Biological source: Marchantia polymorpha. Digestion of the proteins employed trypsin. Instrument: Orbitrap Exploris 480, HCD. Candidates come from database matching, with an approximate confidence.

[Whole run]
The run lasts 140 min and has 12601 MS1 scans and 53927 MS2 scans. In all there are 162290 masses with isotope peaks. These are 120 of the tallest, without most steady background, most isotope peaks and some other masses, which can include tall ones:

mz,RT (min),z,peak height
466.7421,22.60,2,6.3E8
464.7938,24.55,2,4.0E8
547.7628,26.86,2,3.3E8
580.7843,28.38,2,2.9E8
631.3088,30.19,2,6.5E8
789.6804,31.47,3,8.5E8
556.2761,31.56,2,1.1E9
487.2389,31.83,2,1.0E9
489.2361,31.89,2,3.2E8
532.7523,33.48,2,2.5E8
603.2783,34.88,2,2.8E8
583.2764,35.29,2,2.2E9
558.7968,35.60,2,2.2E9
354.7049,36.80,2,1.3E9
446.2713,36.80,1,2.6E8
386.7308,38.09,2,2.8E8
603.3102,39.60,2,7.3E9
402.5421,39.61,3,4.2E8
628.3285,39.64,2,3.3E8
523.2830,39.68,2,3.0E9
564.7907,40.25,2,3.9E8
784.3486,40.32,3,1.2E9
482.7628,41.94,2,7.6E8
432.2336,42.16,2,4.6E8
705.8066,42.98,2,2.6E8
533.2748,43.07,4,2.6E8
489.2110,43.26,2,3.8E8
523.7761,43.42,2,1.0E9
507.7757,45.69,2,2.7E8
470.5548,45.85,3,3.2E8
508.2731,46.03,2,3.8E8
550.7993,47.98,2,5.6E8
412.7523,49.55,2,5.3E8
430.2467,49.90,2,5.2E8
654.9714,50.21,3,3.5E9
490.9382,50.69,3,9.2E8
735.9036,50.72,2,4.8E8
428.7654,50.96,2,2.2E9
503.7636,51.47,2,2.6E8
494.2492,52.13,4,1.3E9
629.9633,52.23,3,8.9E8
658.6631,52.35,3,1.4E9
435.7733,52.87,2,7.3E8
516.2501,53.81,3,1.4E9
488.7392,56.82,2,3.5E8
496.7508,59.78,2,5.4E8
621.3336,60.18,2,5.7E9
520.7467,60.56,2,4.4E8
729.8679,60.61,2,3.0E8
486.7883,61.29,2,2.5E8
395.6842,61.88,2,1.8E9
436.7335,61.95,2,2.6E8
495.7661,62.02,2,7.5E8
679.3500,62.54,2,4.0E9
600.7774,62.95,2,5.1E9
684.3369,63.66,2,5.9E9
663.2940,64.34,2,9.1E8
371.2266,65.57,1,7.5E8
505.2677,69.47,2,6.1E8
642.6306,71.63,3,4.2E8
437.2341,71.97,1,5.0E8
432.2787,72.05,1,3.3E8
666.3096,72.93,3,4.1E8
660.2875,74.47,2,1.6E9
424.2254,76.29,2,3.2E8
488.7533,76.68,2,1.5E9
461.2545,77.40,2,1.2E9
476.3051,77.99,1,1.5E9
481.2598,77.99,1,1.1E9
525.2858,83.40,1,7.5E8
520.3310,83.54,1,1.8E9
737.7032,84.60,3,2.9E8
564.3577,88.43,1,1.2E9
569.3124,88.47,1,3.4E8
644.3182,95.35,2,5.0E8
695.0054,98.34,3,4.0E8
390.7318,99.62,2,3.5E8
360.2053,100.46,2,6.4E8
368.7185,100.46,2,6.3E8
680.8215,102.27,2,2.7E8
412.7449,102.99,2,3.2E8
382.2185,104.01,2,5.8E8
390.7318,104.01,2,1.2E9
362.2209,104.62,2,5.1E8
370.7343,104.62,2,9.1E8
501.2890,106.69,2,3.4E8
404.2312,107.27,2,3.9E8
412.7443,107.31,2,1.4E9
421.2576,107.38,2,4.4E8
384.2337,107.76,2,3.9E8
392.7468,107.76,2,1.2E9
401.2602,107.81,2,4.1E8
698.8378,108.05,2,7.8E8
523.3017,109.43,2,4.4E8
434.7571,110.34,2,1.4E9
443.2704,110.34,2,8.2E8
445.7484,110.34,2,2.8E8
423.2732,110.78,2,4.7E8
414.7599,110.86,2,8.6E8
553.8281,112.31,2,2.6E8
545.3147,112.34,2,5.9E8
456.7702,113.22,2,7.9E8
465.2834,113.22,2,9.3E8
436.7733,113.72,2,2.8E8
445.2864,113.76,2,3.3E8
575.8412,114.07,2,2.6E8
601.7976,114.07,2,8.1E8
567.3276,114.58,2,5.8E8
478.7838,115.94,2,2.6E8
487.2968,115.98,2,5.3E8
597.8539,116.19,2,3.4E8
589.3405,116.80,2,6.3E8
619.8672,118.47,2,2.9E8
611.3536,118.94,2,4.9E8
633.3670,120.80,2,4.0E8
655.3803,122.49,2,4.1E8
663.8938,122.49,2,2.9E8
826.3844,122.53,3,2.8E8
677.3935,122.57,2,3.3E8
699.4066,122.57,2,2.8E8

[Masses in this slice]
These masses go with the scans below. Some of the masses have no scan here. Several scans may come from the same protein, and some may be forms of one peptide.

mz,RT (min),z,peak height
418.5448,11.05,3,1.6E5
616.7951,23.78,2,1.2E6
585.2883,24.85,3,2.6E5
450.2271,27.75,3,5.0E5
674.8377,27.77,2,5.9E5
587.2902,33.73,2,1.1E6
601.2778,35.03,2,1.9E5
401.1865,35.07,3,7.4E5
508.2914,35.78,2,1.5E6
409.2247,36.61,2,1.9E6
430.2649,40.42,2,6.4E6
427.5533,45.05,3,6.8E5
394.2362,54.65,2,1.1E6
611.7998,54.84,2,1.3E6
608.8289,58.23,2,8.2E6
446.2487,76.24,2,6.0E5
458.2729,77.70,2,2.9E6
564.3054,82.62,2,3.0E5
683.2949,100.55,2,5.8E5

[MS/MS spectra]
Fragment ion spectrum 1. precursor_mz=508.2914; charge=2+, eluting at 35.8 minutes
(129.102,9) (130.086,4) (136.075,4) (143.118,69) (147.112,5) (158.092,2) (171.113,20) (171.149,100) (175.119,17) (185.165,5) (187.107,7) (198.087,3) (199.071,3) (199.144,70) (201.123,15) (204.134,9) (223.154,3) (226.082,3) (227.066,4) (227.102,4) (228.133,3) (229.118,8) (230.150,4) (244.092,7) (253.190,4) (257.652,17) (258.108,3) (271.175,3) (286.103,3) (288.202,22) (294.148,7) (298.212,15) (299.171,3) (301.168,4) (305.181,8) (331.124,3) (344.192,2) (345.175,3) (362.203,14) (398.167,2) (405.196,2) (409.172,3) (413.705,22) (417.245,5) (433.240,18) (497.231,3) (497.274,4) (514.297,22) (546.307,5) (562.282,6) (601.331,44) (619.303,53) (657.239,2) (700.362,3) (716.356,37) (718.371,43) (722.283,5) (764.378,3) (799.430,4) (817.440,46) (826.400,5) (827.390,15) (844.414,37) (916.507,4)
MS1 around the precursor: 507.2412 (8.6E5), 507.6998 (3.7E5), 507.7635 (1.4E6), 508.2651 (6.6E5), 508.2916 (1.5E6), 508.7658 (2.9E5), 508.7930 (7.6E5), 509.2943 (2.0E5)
Ion assignments: y1 (147.11); y2 (204.13); y3 (305.18); y4 (362.20); y5 (433.24); y6 (562.28); y7 (619.30); y8 (718.37); y9 (817.44); y10 (916.51); b2 (199.14); b3 (298.21); y1-H2O (129.10); y1-NH3 (130.09); y2-NH3 (187.11); y4-H2O (344.19); y4-NH3 (345.18); y8-H2O (700.36); y9-H2O (799.43); a2 (171.15); int GEA (258.11)
What it could be:
  VVVVGEAGTGK (high)
Source protein: Mitochondrial Rho GTPase (AXG93_4530s1130, A0A176VVL6)
Likely co-fragmented peptide: AVQDSPELR, charge 2, m/z 507.76; its peaks: b2 (171.11); y1 (175.12); y2 (288.20); b3 (299.17); y3 (417.25); y4 (514.30); y5 (601.33); y6 (716.36); y7 (844.41)

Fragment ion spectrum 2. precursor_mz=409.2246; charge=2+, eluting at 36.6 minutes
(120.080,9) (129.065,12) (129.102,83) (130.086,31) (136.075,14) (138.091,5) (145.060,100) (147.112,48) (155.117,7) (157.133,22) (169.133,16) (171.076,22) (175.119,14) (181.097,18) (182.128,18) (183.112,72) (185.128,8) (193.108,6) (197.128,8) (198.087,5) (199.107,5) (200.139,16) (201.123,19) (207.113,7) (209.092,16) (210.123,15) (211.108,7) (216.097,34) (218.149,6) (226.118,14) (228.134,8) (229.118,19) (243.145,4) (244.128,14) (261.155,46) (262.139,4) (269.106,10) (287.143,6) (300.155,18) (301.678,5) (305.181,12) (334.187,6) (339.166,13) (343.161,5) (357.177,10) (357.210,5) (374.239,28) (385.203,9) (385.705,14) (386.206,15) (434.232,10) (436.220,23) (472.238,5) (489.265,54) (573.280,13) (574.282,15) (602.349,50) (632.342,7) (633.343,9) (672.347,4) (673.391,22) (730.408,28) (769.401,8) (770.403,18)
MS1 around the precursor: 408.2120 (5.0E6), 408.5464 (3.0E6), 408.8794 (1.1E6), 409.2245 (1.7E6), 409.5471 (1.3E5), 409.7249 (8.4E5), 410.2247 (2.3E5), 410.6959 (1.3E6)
Ion assignments: y1 (147.11); y2 (261.16); y3 (374.24); y4 (489.27); y5 (602.35); y5^2+ (301.68); y6 (673.39); y7 (730.41); b2 (145.06); b3 (216.10); y1-H2O (129.10); y1-NH3 (130.09); y2-H2O (243.15); y2-NH3 (244.13); y3-NH3 (357.21); y4-NH3 (472.24); b3-H2O (198.09); int GA (129.07); int AL-CO (157.13); int AL (185.13); int LD-CO (201.12); int LD (229.12); int ALD (300.16); int DLN (343.16)
What it could be:
  SGALDLNK (high)
Source protein: Protein CHUP1, chloroplastic (AXG93_1593s1130, A0A176WMQ7)
Likely co-fragmented peptide: QVEPPVHMSAK, charge 3, m/z 408.21; its peaks: y2 (218.15); b2 (228.13); y3 (305.18); b3 (357.18); y4 (436.22); y5 (573.28); y6 (672.35); y7 (769.40)

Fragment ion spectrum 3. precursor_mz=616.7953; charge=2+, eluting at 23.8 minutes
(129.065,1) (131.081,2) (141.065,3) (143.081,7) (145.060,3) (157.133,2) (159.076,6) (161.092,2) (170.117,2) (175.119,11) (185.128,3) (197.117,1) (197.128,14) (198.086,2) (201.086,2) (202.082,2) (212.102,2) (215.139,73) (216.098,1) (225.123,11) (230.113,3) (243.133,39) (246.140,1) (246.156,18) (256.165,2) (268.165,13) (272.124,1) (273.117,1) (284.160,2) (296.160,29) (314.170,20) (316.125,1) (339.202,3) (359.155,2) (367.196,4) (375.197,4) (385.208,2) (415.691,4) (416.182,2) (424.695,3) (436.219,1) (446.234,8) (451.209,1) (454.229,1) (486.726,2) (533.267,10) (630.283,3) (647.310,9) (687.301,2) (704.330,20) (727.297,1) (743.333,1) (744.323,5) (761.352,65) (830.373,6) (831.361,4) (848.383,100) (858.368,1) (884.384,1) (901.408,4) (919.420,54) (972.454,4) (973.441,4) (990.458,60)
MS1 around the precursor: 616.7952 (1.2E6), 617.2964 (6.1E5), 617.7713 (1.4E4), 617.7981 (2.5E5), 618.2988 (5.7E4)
Ion assignments: y1 (175.12); y2 (246.16); y3 (375.20); y4 (446.23); y5 (533.27); y6 (647.31); y7 (704.33); y8 (761.35); y9 (848.38); y9^2+ (424.70); y10 (919.42); y11 (990.46); b2 (243.13); b3 (314.17); b4 (385.21); y6-NH3 (630.28); y7-NH3 (687.30); y8-NH3 (744.32); y9-H2O (830.37); y9-NH3 (831.36); y9-H2O^2+ (415.69); y9-NH3^2+ (416.18); y10-H2O (901.41); y10-H2O^2+ (451.21); y11-H2O (972.45); y11-H2O^2+ (486.73); b2-H2O (225.12); b3-H2O (296.16); b4-H2O (367.20); b5-H2O (454.23); a2 (215.14); int AS-CO (131.08); int AS-H2O (141.07); int AA (143.08); int SG (145.06); int LA-CO (157.13); int AS (159.08); int LA (185.13); int ASG-H2O (198.09); int AE (201.09); int NS (202.08); int AAS-H2O (212.10); int ASG (216.10); int AAS (230.11); int LAA (256.17); int AEA (272.12); int NSA (273.12); int SGGN (316.13); int SAEA (359.16)
What it could be:
  ELAASGGNSAEAR (high)
Source protein: Protein CHUP1, chloroplastic (AXG93_1593s1130, A0A176WMQ7)

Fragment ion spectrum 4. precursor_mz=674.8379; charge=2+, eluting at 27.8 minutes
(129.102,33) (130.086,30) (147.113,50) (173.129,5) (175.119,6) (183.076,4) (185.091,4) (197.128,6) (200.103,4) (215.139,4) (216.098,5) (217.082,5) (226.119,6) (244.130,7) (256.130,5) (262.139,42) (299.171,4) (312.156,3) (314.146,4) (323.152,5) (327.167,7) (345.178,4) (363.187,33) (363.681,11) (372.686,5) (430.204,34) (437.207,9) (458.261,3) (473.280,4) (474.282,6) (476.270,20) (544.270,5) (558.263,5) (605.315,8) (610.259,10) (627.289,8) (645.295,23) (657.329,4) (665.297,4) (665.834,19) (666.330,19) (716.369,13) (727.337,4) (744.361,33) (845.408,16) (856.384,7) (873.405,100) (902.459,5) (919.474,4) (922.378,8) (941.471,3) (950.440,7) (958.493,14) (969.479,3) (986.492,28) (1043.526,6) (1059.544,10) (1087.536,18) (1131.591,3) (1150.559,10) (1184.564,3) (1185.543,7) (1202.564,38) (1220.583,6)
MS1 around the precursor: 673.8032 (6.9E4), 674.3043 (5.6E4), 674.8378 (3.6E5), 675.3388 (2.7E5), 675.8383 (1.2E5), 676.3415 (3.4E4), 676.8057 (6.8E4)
Ion assignments: y1 (147.11); y2 (262.14); y3 (363.19); y4 (476.27); y5 (605.32); y8 (919.47); b4 (430.20); b5 (558.26); b6 (645.30); b6^2+ (323.15); b7 (744.36); b7^2+ (372.69); b8 (873.41); b8^2+ (437.21); b9 (986.49); b10 (1087.54); b10^2+ (544.27); b11 (1202.56); y1-H2O (129.10); y1-NH3 (130.09); y2-H2O (244.13); y3-H2O (345.18); y4-H2O (458.26); b6-H2O (627.29); b6-H2O^2+ (314.15); b7-NH3 (727.34); b7-H2O^2+ (363.68); b8-NH3 (856.38); b11-H2O (1184.56); b11-NH3 (1185.54); a7 (716.37); a8 (845.41); a9 (958.49); a10 (1059.54); precursor-H2O^2+ (665.83); precursor-NH3^2+ (666.33); int LT-H2O (197.13); int LT (215.14); int QS (216.10); int TD (217.08)
What it could be:
  RASDQSVELTDK (high)
Source protein: Mitochondrial Rho GTPase (AXG93_4530s1130, A0A176VVL6)

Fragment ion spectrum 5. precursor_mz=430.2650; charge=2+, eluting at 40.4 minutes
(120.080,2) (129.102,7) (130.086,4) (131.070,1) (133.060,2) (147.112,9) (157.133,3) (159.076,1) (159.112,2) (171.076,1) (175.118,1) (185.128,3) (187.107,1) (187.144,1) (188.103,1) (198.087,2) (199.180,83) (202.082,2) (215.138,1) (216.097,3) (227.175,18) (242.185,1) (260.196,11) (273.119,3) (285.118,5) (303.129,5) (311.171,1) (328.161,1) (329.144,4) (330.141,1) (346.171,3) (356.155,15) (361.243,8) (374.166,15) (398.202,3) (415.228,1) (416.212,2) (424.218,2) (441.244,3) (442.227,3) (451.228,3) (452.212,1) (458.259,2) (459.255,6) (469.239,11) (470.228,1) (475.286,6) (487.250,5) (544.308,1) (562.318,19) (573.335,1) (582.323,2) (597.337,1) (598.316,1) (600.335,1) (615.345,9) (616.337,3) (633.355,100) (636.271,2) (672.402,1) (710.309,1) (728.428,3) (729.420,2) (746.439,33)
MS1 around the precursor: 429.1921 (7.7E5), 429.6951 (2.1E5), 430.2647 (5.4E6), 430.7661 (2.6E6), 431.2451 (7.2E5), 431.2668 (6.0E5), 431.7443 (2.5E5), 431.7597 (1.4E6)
Ion assignments: y1 (147.11); y2 (260.20); y3 (361.24); y4 (475.29); y5 (562.32); y6 (633.36); y7 (746.44); b2 (227.18); b6 (600.34); y1-H2O (129.10); y1-NH3 (130.09); y2-H2O (242.19); y4-NH3 (458.26); y5-H2O (544.31); y6-H2O (615.35); y7-H2O (728.43); b6-H2O (582.32); a2 (199.18); int LA-CO (157.13); int AS (159.08); int LA (185.13); int TL-CO (187.14); int NT-CO (188.10); int NT-H2O (198.09); int SN (202.08); int TL (215.14); int NT (216.10); int ASN (273.12); int SNT-H2O (285.12); int SNT (303.13); int ASNT (374.17); int SNTL (416.21)
What it could be:
  LLASNTLK (high)
Source protein: Diacylglycerol kinase (AXG93_3256s1400, A0A176VKG7)

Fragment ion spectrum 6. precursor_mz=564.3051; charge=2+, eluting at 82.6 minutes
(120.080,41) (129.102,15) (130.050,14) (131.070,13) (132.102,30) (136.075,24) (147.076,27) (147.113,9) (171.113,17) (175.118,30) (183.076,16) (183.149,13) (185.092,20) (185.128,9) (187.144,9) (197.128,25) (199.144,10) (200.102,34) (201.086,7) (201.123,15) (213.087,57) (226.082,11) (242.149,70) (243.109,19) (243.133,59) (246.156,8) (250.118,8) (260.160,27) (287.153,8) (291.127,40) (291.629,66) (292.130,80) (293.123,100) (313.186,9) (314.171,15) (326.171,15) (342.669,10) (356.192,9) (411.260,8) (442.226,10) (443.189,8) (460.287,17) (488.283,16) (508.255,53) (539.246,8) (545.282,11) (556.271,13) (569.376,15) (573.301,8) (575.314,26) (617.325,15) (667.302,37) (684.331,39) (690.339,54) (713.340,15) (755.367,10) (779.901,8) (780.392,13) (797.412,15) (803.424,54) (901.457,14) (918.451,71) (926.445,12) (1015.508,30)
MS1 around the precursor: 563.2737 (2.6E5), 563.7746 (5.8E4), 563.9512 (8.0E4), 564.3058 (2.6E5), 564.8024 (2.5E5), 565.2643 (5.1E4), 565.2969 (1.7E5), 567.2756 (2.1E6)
Ion assignments: y1 (132.10); y2 (260.16); b2 (171.11); b3 (242.15); b4 (313.19); b5 (442.23); b6 (556.27); b7 (684.33); b8 (797.41); y2-NH3 (243.13); y3-NH3 (314.17); b6-NH3 (539.25); b7-NH3 (667.30); b8-NH3 (780.39); int GAA (200.10); int NQI (356.19); int AENQ (443.19)
What it could be:
  LGAAENQIAQL (high)
Source protein: Protein CHUP1, chloroplastic (AXG93_1593s1130, A0A176WMQ7)

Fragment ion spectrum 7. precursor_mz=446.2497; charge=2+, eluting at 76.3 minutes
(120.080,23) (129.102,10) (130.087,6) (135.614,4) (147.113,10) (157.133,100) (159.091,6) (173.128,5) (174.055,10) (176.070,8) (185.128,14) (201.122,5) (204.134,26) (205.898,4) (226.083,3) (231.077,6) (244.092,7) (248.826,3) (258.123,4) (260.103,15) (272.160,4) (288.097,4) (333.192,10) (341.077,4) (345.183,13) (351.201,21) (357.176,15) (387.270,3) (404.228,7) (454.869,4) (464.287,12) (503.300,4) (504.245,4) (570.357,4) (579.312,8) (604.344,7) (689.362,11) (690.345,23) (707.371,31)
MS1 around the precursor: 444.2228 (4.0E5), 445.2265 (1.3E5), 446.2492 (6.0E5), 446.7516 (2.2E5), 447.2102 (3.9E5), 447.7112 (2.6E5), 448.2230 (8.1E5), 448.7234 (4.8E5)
Ion assignments: y1 (147.11); y2 (204.13); y3 (351.20); y4 (464.29); y5 (579.31); y6 (707.37); b2 (185.13); y1-H2O (129.10); y1-NH3 (130.09); y3-H2O (333.19); y6-H2O (689.36); y6-NH3 (690.35); y6-H2O^2+ (345.18); a2 (157.13); int QD (244.09); int IQD (357.18); int QDLF (504.25); imm. F (120.08)
What it could be:
  AIQDLFGK (high)
Source protein: Uncharacterized protein (AXG93_4280s1090, A0A176WLM3)

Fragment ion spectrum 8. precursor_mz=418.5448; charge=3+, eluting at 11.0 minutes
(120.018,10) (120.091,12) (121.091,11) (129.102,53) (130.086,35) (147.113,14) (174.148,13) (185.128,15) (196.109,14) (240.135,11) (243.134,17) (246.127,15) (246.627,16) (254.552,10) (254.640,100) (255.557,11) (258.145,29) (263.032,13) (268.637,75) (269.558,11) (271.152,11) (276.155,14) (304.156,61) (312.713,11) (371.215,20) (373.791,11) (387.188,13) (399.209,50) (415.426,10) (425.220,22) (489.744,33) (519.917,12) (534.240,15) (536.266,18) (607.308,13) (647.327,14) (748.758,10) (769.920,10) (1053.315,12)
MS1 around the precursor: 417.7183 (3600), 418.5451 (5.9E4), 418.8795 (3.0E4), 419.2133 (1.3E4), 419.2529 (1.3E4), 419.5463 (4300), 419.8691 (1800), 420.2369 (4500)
Ion assignments: y1 (147.11); y2 (276.16); y4 (534.24); y5 (647.33); b2 (271.15); b3 (399.21); b4 (536.27); b4^2+ (268.64); b5 (607.31); b5^2+ (304.16); b7^2+ (425.22); b8^2+ (489.74); y1-H2O (129.10); y1-NH3 (130.09); y2-H2O (258.15); y3-H2O (387.19); a3 (371.22); int AL (185.13); int LE (243.13)
What it could be:
  RNQHALEEEK (high)
Source protein: STAS domain-containing protein (AXG93_3791s1000, A0A176WQT0)

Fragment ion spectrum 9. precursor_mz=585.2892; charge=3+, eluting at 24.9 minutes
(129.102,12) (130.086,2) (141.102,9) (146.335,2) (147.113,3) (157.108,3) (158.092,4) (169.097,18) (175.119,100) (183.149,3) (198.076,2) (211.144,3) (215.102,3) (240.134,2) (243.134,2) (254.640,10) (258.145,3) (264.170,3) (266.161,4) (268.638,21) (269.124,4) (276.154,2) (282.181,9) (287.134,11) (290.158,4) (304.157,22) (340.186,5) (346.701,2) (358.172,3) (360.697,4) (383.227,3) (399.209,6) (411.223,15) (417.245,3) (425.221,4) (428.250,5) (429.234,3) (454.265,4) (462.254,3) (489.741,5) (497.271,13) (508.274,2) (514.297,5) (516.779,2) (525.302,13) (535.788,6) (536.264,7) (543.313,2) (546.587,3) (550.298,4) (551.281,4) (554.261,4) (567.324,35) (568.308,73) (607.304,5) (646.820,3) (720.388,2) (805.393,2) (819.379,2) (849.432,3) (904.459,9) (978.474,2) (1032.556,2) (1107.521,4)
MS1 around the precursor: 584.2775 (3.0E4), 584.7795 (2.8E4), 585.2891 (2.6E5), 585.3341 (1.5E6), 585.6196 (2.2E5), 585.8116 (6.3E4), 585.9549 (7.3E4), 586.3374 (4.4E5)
Relative to scan 8, the neutral mass is about 500.23 Da heavier. The peaks in common include that scan's b3, b4, b4^2+, b5, b5^2+, b7^2+ and b8^2+.
Ion assignments: b3 (399.21); b4 (536.26); b4^2+ (268.64); b5 (607.30); b5^2+ (304.16); b6 (720.39); b6^2+ (360.70); b7 (849.43); b7^2+ (425.22); b8 (978.47); b8^2+ (489.74); b9 (1107.52); b9^2+ (554.26); b11^2+ (646.82); y2-NH3 (215.10); a4 (508.27)
What it could be:
  RNQHALEEEKGTENV (fairly high)
Source protein: STAS domain-containing protein (AXG93_3791s1000, A0A176WQT0)

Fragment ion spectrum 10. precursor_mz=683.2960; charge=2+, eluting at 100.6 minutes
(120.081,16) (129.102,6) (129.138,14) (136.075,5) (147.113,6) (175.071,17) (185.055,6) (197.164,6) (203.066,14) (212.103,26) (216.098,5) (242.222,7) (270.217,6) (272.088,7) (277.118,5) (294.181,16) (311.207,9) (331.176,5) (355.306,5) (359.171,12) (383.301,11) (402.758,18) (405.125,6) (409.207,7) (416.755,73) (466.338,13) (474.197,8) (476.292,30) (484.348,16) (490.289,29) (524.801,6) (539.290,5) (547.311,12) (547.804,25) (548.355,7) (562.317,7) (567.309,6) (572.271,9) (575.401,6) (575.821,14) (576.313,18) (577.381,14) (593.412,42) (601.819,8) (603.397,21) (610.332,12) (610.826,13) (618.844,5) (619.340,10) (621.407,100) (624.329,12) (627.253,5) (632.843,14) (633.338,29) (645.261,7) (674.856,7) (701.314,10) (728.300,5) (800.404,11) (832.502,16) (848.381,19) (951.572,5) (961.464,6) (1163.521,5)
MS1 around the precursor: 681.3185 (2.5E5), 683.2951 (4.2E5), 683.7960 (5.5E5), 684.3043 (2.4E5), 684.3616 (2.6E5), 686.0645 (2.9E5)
Ion assignments: y1 (147.11); y2 (294.18); y3 (409.21); y4 (572.27); y5 (701.31); y6 (848.38); y7 (961.46); y9 (1163.52); b2 (203.07); b4 (405.13); y1-H2O (129.10); b2-H2O (185.06); b3-H2O (272.09); a2 (175.07); imm. F (120.08); imm. Y (136.08)
What it could be:
  DSSDLFEYDFK (high)
Source protein: Protein CHUP1, chloroplastic (AXG93_1593s1130, A0A176WMQ7)

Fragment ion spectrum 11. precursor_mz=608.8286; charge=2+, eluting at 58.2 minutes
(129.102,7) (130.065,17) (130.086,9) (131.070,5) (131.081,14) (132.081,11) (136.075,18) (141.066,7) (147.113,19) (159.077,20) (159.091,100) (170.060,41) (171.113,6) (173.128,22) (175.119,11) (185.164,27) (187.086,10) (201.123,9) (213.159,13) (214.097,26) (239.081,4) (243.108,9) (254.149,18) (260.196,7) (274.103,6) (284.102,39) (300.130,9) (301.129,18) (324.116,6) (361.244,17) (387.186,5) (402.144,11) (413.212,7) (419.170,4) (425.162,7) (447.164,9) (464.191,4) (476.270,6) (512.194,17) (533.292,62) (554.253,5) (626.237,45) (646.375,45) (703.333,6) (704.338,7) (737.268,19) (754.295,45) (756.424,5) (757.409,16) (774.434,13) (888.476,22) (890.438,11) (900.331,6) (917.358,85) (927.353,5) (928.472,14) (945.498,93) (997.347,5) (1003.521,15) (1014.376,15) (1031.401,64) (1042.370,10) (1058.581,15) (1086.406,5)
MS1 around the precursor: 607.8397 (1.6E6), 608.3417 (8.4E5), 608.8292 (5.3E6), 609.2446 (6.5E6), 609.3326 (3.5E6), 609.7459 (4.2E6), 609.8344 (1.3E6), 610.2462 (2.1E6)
Ion assignments: y1 (147.11); y2 (260.20); y3 (361.24); y4 (476.27); y5 (533.29); y6 (646.38); y7 (774.43); y8 (888.48); y9 (945.50); y10 (1058.58); b2 (159.08); y1-H2O (129.10); y1-NH3 (130.09); y7-H2O (756.42); y7-NH3 (757.41); y9-NH3 (928.47); b2-H2O (141.07); b3-H2O (254.15); b6-NH3 (554.25); a2 (131.08); int GDT (274.10); int GNQ (300.13); int IGDT (387.19); int LGNQ (413.21)
What it could be:
  ASLGNQIGDTIK (high)
Source protein: STAS domain-containing protein (AXG93_3791s1000, A0A176WQT0)

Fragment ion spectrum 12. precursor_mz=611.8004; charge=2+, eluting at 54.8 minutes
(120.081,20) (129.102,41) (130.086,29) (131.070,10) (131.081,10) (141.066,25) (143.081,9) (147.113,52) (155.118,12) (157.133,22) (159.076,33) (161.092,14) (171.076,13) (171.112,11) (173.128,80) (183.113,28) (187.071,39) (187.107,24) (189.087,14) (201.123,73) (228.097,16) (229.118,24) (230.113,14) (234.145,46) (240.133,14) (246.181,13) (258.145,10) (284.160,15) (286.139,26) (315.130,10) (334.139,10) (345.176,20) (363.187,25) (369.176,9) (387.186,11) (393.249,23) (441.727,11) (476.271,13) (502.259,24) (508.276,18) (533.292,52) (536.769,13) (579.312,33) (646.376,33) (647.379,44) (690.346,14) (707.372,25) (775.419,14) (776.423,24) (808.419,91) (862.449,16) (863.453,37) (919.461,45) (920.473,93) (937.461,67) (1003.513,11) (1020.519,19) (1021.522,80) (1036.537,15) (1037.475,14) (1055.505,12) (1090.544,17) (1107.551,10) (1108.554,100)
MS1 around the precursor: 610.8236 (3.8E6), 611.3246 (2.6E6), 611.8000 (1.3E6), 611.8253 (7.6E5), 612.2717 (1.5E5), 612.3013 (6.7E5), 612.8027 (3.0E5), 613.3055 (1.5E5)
Ion assignments: y1 (147.11); y2 (246.18); y3 (393.25); y4 (508.28); y5 (579.31); y6 (707.37); y7 (808.42); y8 (937.46); y9 (1036.54); b2 (187.07); b3 (286.14); y1-H2O (129.10); y1-NH3 (130.09); y6-NH3 (690.35); a2 (159.08); a3 (258.15); int QAD (315.13); int ADF (334.14); imm. F (120.08)
What it could be:
  ADVETQADFVK (high)
Source protein: Protein CHUP1, chloroplastic (AXG93_1593s1130, A0A176WMQ7)
Likely co-fragmented peptide: ISTGSELGLESK, charge 2, m/z 610.82; its peaks: b2 (201.12); y2 (234.15); y3 (363.19); y4 (476.27); y5 (533.29); y6 (646.38); y7 (775.42); y8 (862.45); y10 (1020.52); y11 (1107.55)

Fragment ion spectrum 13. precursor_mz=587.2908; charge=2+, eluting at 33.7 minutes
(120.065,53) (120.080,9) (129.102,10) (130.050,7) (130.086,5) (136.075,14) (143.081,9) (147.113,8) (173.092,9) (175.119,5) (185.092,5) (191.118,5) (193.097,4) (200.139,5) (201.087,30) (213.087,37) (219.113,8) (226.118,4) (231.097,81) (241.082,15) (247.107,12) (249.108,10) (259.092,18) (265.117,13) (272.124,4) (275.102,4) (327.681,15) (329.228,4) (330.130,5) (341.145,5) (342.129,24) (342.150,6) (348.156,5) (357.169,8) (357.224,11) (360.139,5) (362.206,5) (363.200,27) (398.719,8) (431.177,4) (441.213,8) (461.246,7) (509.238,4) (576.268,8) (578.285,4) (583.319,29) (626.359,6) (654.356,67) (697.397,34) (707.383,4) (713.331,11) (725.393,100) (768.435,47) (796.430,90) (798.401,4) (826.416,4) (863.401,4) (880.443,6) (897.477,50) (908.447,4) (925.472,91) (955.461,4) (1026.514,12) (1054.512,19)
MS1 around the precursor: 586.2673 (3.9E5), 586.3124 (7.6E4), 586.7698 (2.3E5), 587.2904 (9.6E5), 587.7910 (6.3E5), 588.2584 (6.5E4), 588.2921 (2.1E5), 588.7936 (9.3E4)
Ion assignments: y1 (120.07); y2 (249.11); b3 (357.22); b5 (583.32); b6 (654.36); b6^2+ (327.68); b7 (725.39); b7^2+ (363.20); b8 (796.43); b8^2+ (398.72); b9 (925.47); b10 (1054.51); y2-H2O (231.10); y3-H2O (360.14); y4-H2O (431.18); b7-H2O (707.38); b9-NH3 (908.45); a3 (329.23); a6 (626.36); a7 (697.40); a8 (768.44); a9 (897.48); a10 (1026.51); precursor-H2O^2+ (578.29); int AA (143.08); int EA-CO (173.09); int EA (201.09); int EE-H2O (241.08); int EE (259.09); int EAA (272.12); int AEE (330.13)
What it could be:
  RVTPEAAAEET (high)
Source protein: Protein CHUP1, chloroplastic (AXG93_1593s1130, A0A176WMQ7)

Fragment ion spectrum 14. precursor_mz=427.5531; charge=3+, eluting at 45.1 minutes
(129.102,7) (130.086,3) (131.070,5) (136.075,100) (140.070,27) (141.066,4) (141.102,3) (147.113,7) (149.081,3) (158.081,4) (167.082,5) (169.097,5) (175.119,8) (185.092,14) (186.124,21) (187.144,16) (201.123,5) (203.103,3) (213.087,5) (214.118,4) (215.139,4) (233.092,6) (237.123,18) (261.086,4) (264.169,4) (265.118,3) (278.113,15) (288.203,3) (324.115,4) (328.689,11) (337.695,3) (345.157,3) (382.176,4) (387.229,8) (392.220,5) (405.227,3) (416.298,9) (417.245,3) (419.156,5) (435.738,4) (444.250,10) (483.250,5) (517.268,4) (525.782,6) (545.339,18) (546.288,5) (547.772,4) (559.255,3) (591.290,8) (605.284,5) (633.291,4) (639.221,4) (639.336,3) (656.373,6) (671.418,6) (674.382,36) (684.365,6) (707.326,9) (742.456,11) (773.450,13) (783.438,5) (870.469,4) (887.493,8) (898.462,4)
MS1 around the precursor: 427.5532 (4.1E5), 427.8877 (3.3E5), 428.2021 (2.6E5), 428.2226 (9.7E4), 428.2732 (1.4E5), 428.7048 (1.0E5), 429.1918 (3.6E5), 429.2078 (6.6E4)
Ion assignments: y1 (147.11); y3 (416.30); y4 (545.34); y5 (674.38); y5^2+ (337.70); y6 (773.45); y6^2+ (387.23); y7 (887.49); y7^2+ (444.25); y8^2+ (525.78); y1-H2O (129.10); y1-NH3 (130.09); y4-H2O^2+ (264.17); y5-H2O (656.37); y5-H2O^2+ (328.69); y7-NH3 (870.47); y7-NH3^2+ (435.74); y8-NH3^2+ (517.27); b2-H2O (213.09); b9-NH3^2+ (559.26); a2 (203.10); int NV-CO (186.12); int NV (214.12); int TY-CO (237.12); int TY (265.12); int YN (278.11); imm. Y (136.08)
What it could be:
  ETYNVEELRK (high)
Source protein: Protein CHUP1, chloroplastic (AXG93_1593s1130, A0A176WMQ7)

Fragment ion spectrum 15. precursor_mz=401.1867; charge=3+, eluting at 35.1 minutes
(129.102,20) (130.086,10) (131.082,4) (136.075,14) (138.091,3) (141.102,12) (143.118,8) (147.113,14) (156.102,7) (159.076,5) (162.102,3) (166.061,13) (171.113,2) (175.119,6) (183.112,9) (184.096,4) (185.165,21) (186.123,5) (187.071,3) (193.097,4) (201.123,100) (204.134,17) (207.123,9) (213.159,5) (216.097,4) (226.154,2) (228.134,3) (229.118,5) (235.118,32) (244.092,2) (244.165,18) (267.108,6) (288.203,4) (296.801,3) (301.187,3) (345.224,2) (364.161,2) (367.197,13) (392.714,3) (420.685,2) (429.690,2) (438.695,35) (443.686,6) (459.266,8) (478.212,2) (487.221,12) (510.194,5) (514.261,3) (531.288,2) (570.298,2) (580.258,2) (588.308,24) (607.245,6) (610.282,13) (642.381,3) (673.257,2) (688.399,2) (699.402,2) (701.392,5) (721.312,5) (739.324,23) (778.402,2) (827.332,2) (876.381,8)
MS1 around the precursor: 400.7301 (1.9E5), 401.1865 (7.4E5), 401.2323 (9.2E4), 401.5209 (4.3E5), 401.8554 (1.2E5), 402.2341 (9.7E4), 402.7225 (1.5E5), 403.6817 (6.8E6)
Ion assignments: y1 (147.11); y2 (204.13); y3 (367.20); y6 (610.28); y7 (739.32); y8 (876.38); y8^2+ (438.70); y9^2+ (487.22); b2 (229.12); y1-H2O (129.10); y1-NH3 (130.09); y2-H2O (186.12); y7-H2O (721.31); y8-H2O^2+ (429.69); y9-H2O^2+ (478.21); a2 (201.12); int EG-CO (159.08); int EG (187.07); int PH-CO (207.12); int PH (235.12); int EGG (244.09); int HE (267.11); int PHE (364.16); int PHEGGE (607.25); imm. Y (136.08)
What it could be:
  DLPHEGGEYGK (high)
Source protein: Protein CHUP1, chloroplastic (AXG93_1593s1130, A0A176WMQ7)

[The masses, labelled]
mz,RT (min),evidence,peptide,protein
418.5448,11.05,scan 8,RNQHALEEEK,STAS domain-containing protein (A0A176WQT0)
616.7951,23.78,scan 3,ELAASGGNSAEAR,"Protein CHUP1, chloroplastic (A0A176WMQ7)"
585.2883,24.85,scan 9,RNQHALEEEKGTENV,STAS domain-containing protein (A0A176WQT0)
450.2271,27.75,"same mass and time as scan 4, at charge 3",RASDQSVELTDK,Mitochondrial Rho GTPase (A0A176VVL6)
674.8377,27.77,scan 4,RASDQSVELTDK,Mitochondrial Rho GTPase (A0A176VVL6)
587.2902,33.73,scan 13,RVTPEAAAEET,"Protein CHUP1, chloroplastic (A0A176WMQ7)"
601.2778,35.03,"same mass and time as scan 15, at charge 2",DLPHEGGEYGK,"Protein CHUP1, chloroplastic (A0A176WMQ7)"
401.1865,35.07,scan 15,DLPHEGGEYGK,"Protein CHUP1, chloroplastic (A0A176WMQ7)"
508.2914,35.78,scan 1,VVVVGEAGTGK,Mitochondrial Rho GTPase (A0A176VVL6)
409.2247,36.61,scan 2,SGALDLNK,"Protein CHUP1, chloroplastic (A0A176WMQ7)"
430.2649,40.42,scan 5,LLASNTLK,Diacylglycerol kinase (A0A176VKG7)
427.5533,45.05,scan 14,ETYNVEELRK,"Protein CHUP1, chloroplastic (A0A176WMQ7)"
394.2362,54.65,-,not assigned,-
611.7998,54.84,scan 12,ADVETQADFVK,"Protein CHUP1, chloroplastic (A0A176WMQ7)"
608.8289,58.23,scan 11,ASLGNQIGDTIK,STAS domain-containing protein (A0A176WQT0)
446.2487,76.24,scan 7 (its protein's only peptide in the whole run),AIQDLFGK,Uncharacterized protein (A0A176WLM3) (rests on one peptide)
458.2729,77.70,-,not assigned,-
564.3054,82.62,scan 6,LGAAENQIAQL,"Protein CHUP1, chloroplastic (A0A176WMQ7)"
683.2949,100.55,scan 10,DSSDLFEYDFK,"Protein CHUP1, chloroplastic (A0A176WMQ7)"

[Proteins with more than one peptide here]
- Scans 1 and 4: 2 peptides of Mitochondrial Rho GTPase (AXG93_4530s1130, A0A176VVL6). These scans cover residues 9-19 and 296-307 of its 637 residues.
- Scans 2, 3, 6, 10, 12, 13, 14 and 15: 8 peptides of Protein CHUP1, chloroplastic (AXG93_1593s1130, A0A176WMQ7). These scans cover residues 108-118, 165-175, 260-269, 382-392, 460-467, 804-816, 835-845 and 1046-1056 of its 1056 residues.
- Scans 8, 9 and 11: 3 peptides of STAS domain-containing protein (AXG93_3791s1000, A0A176WQT0). These scans cover residues 51-62 and 665-679 of its 679 residues.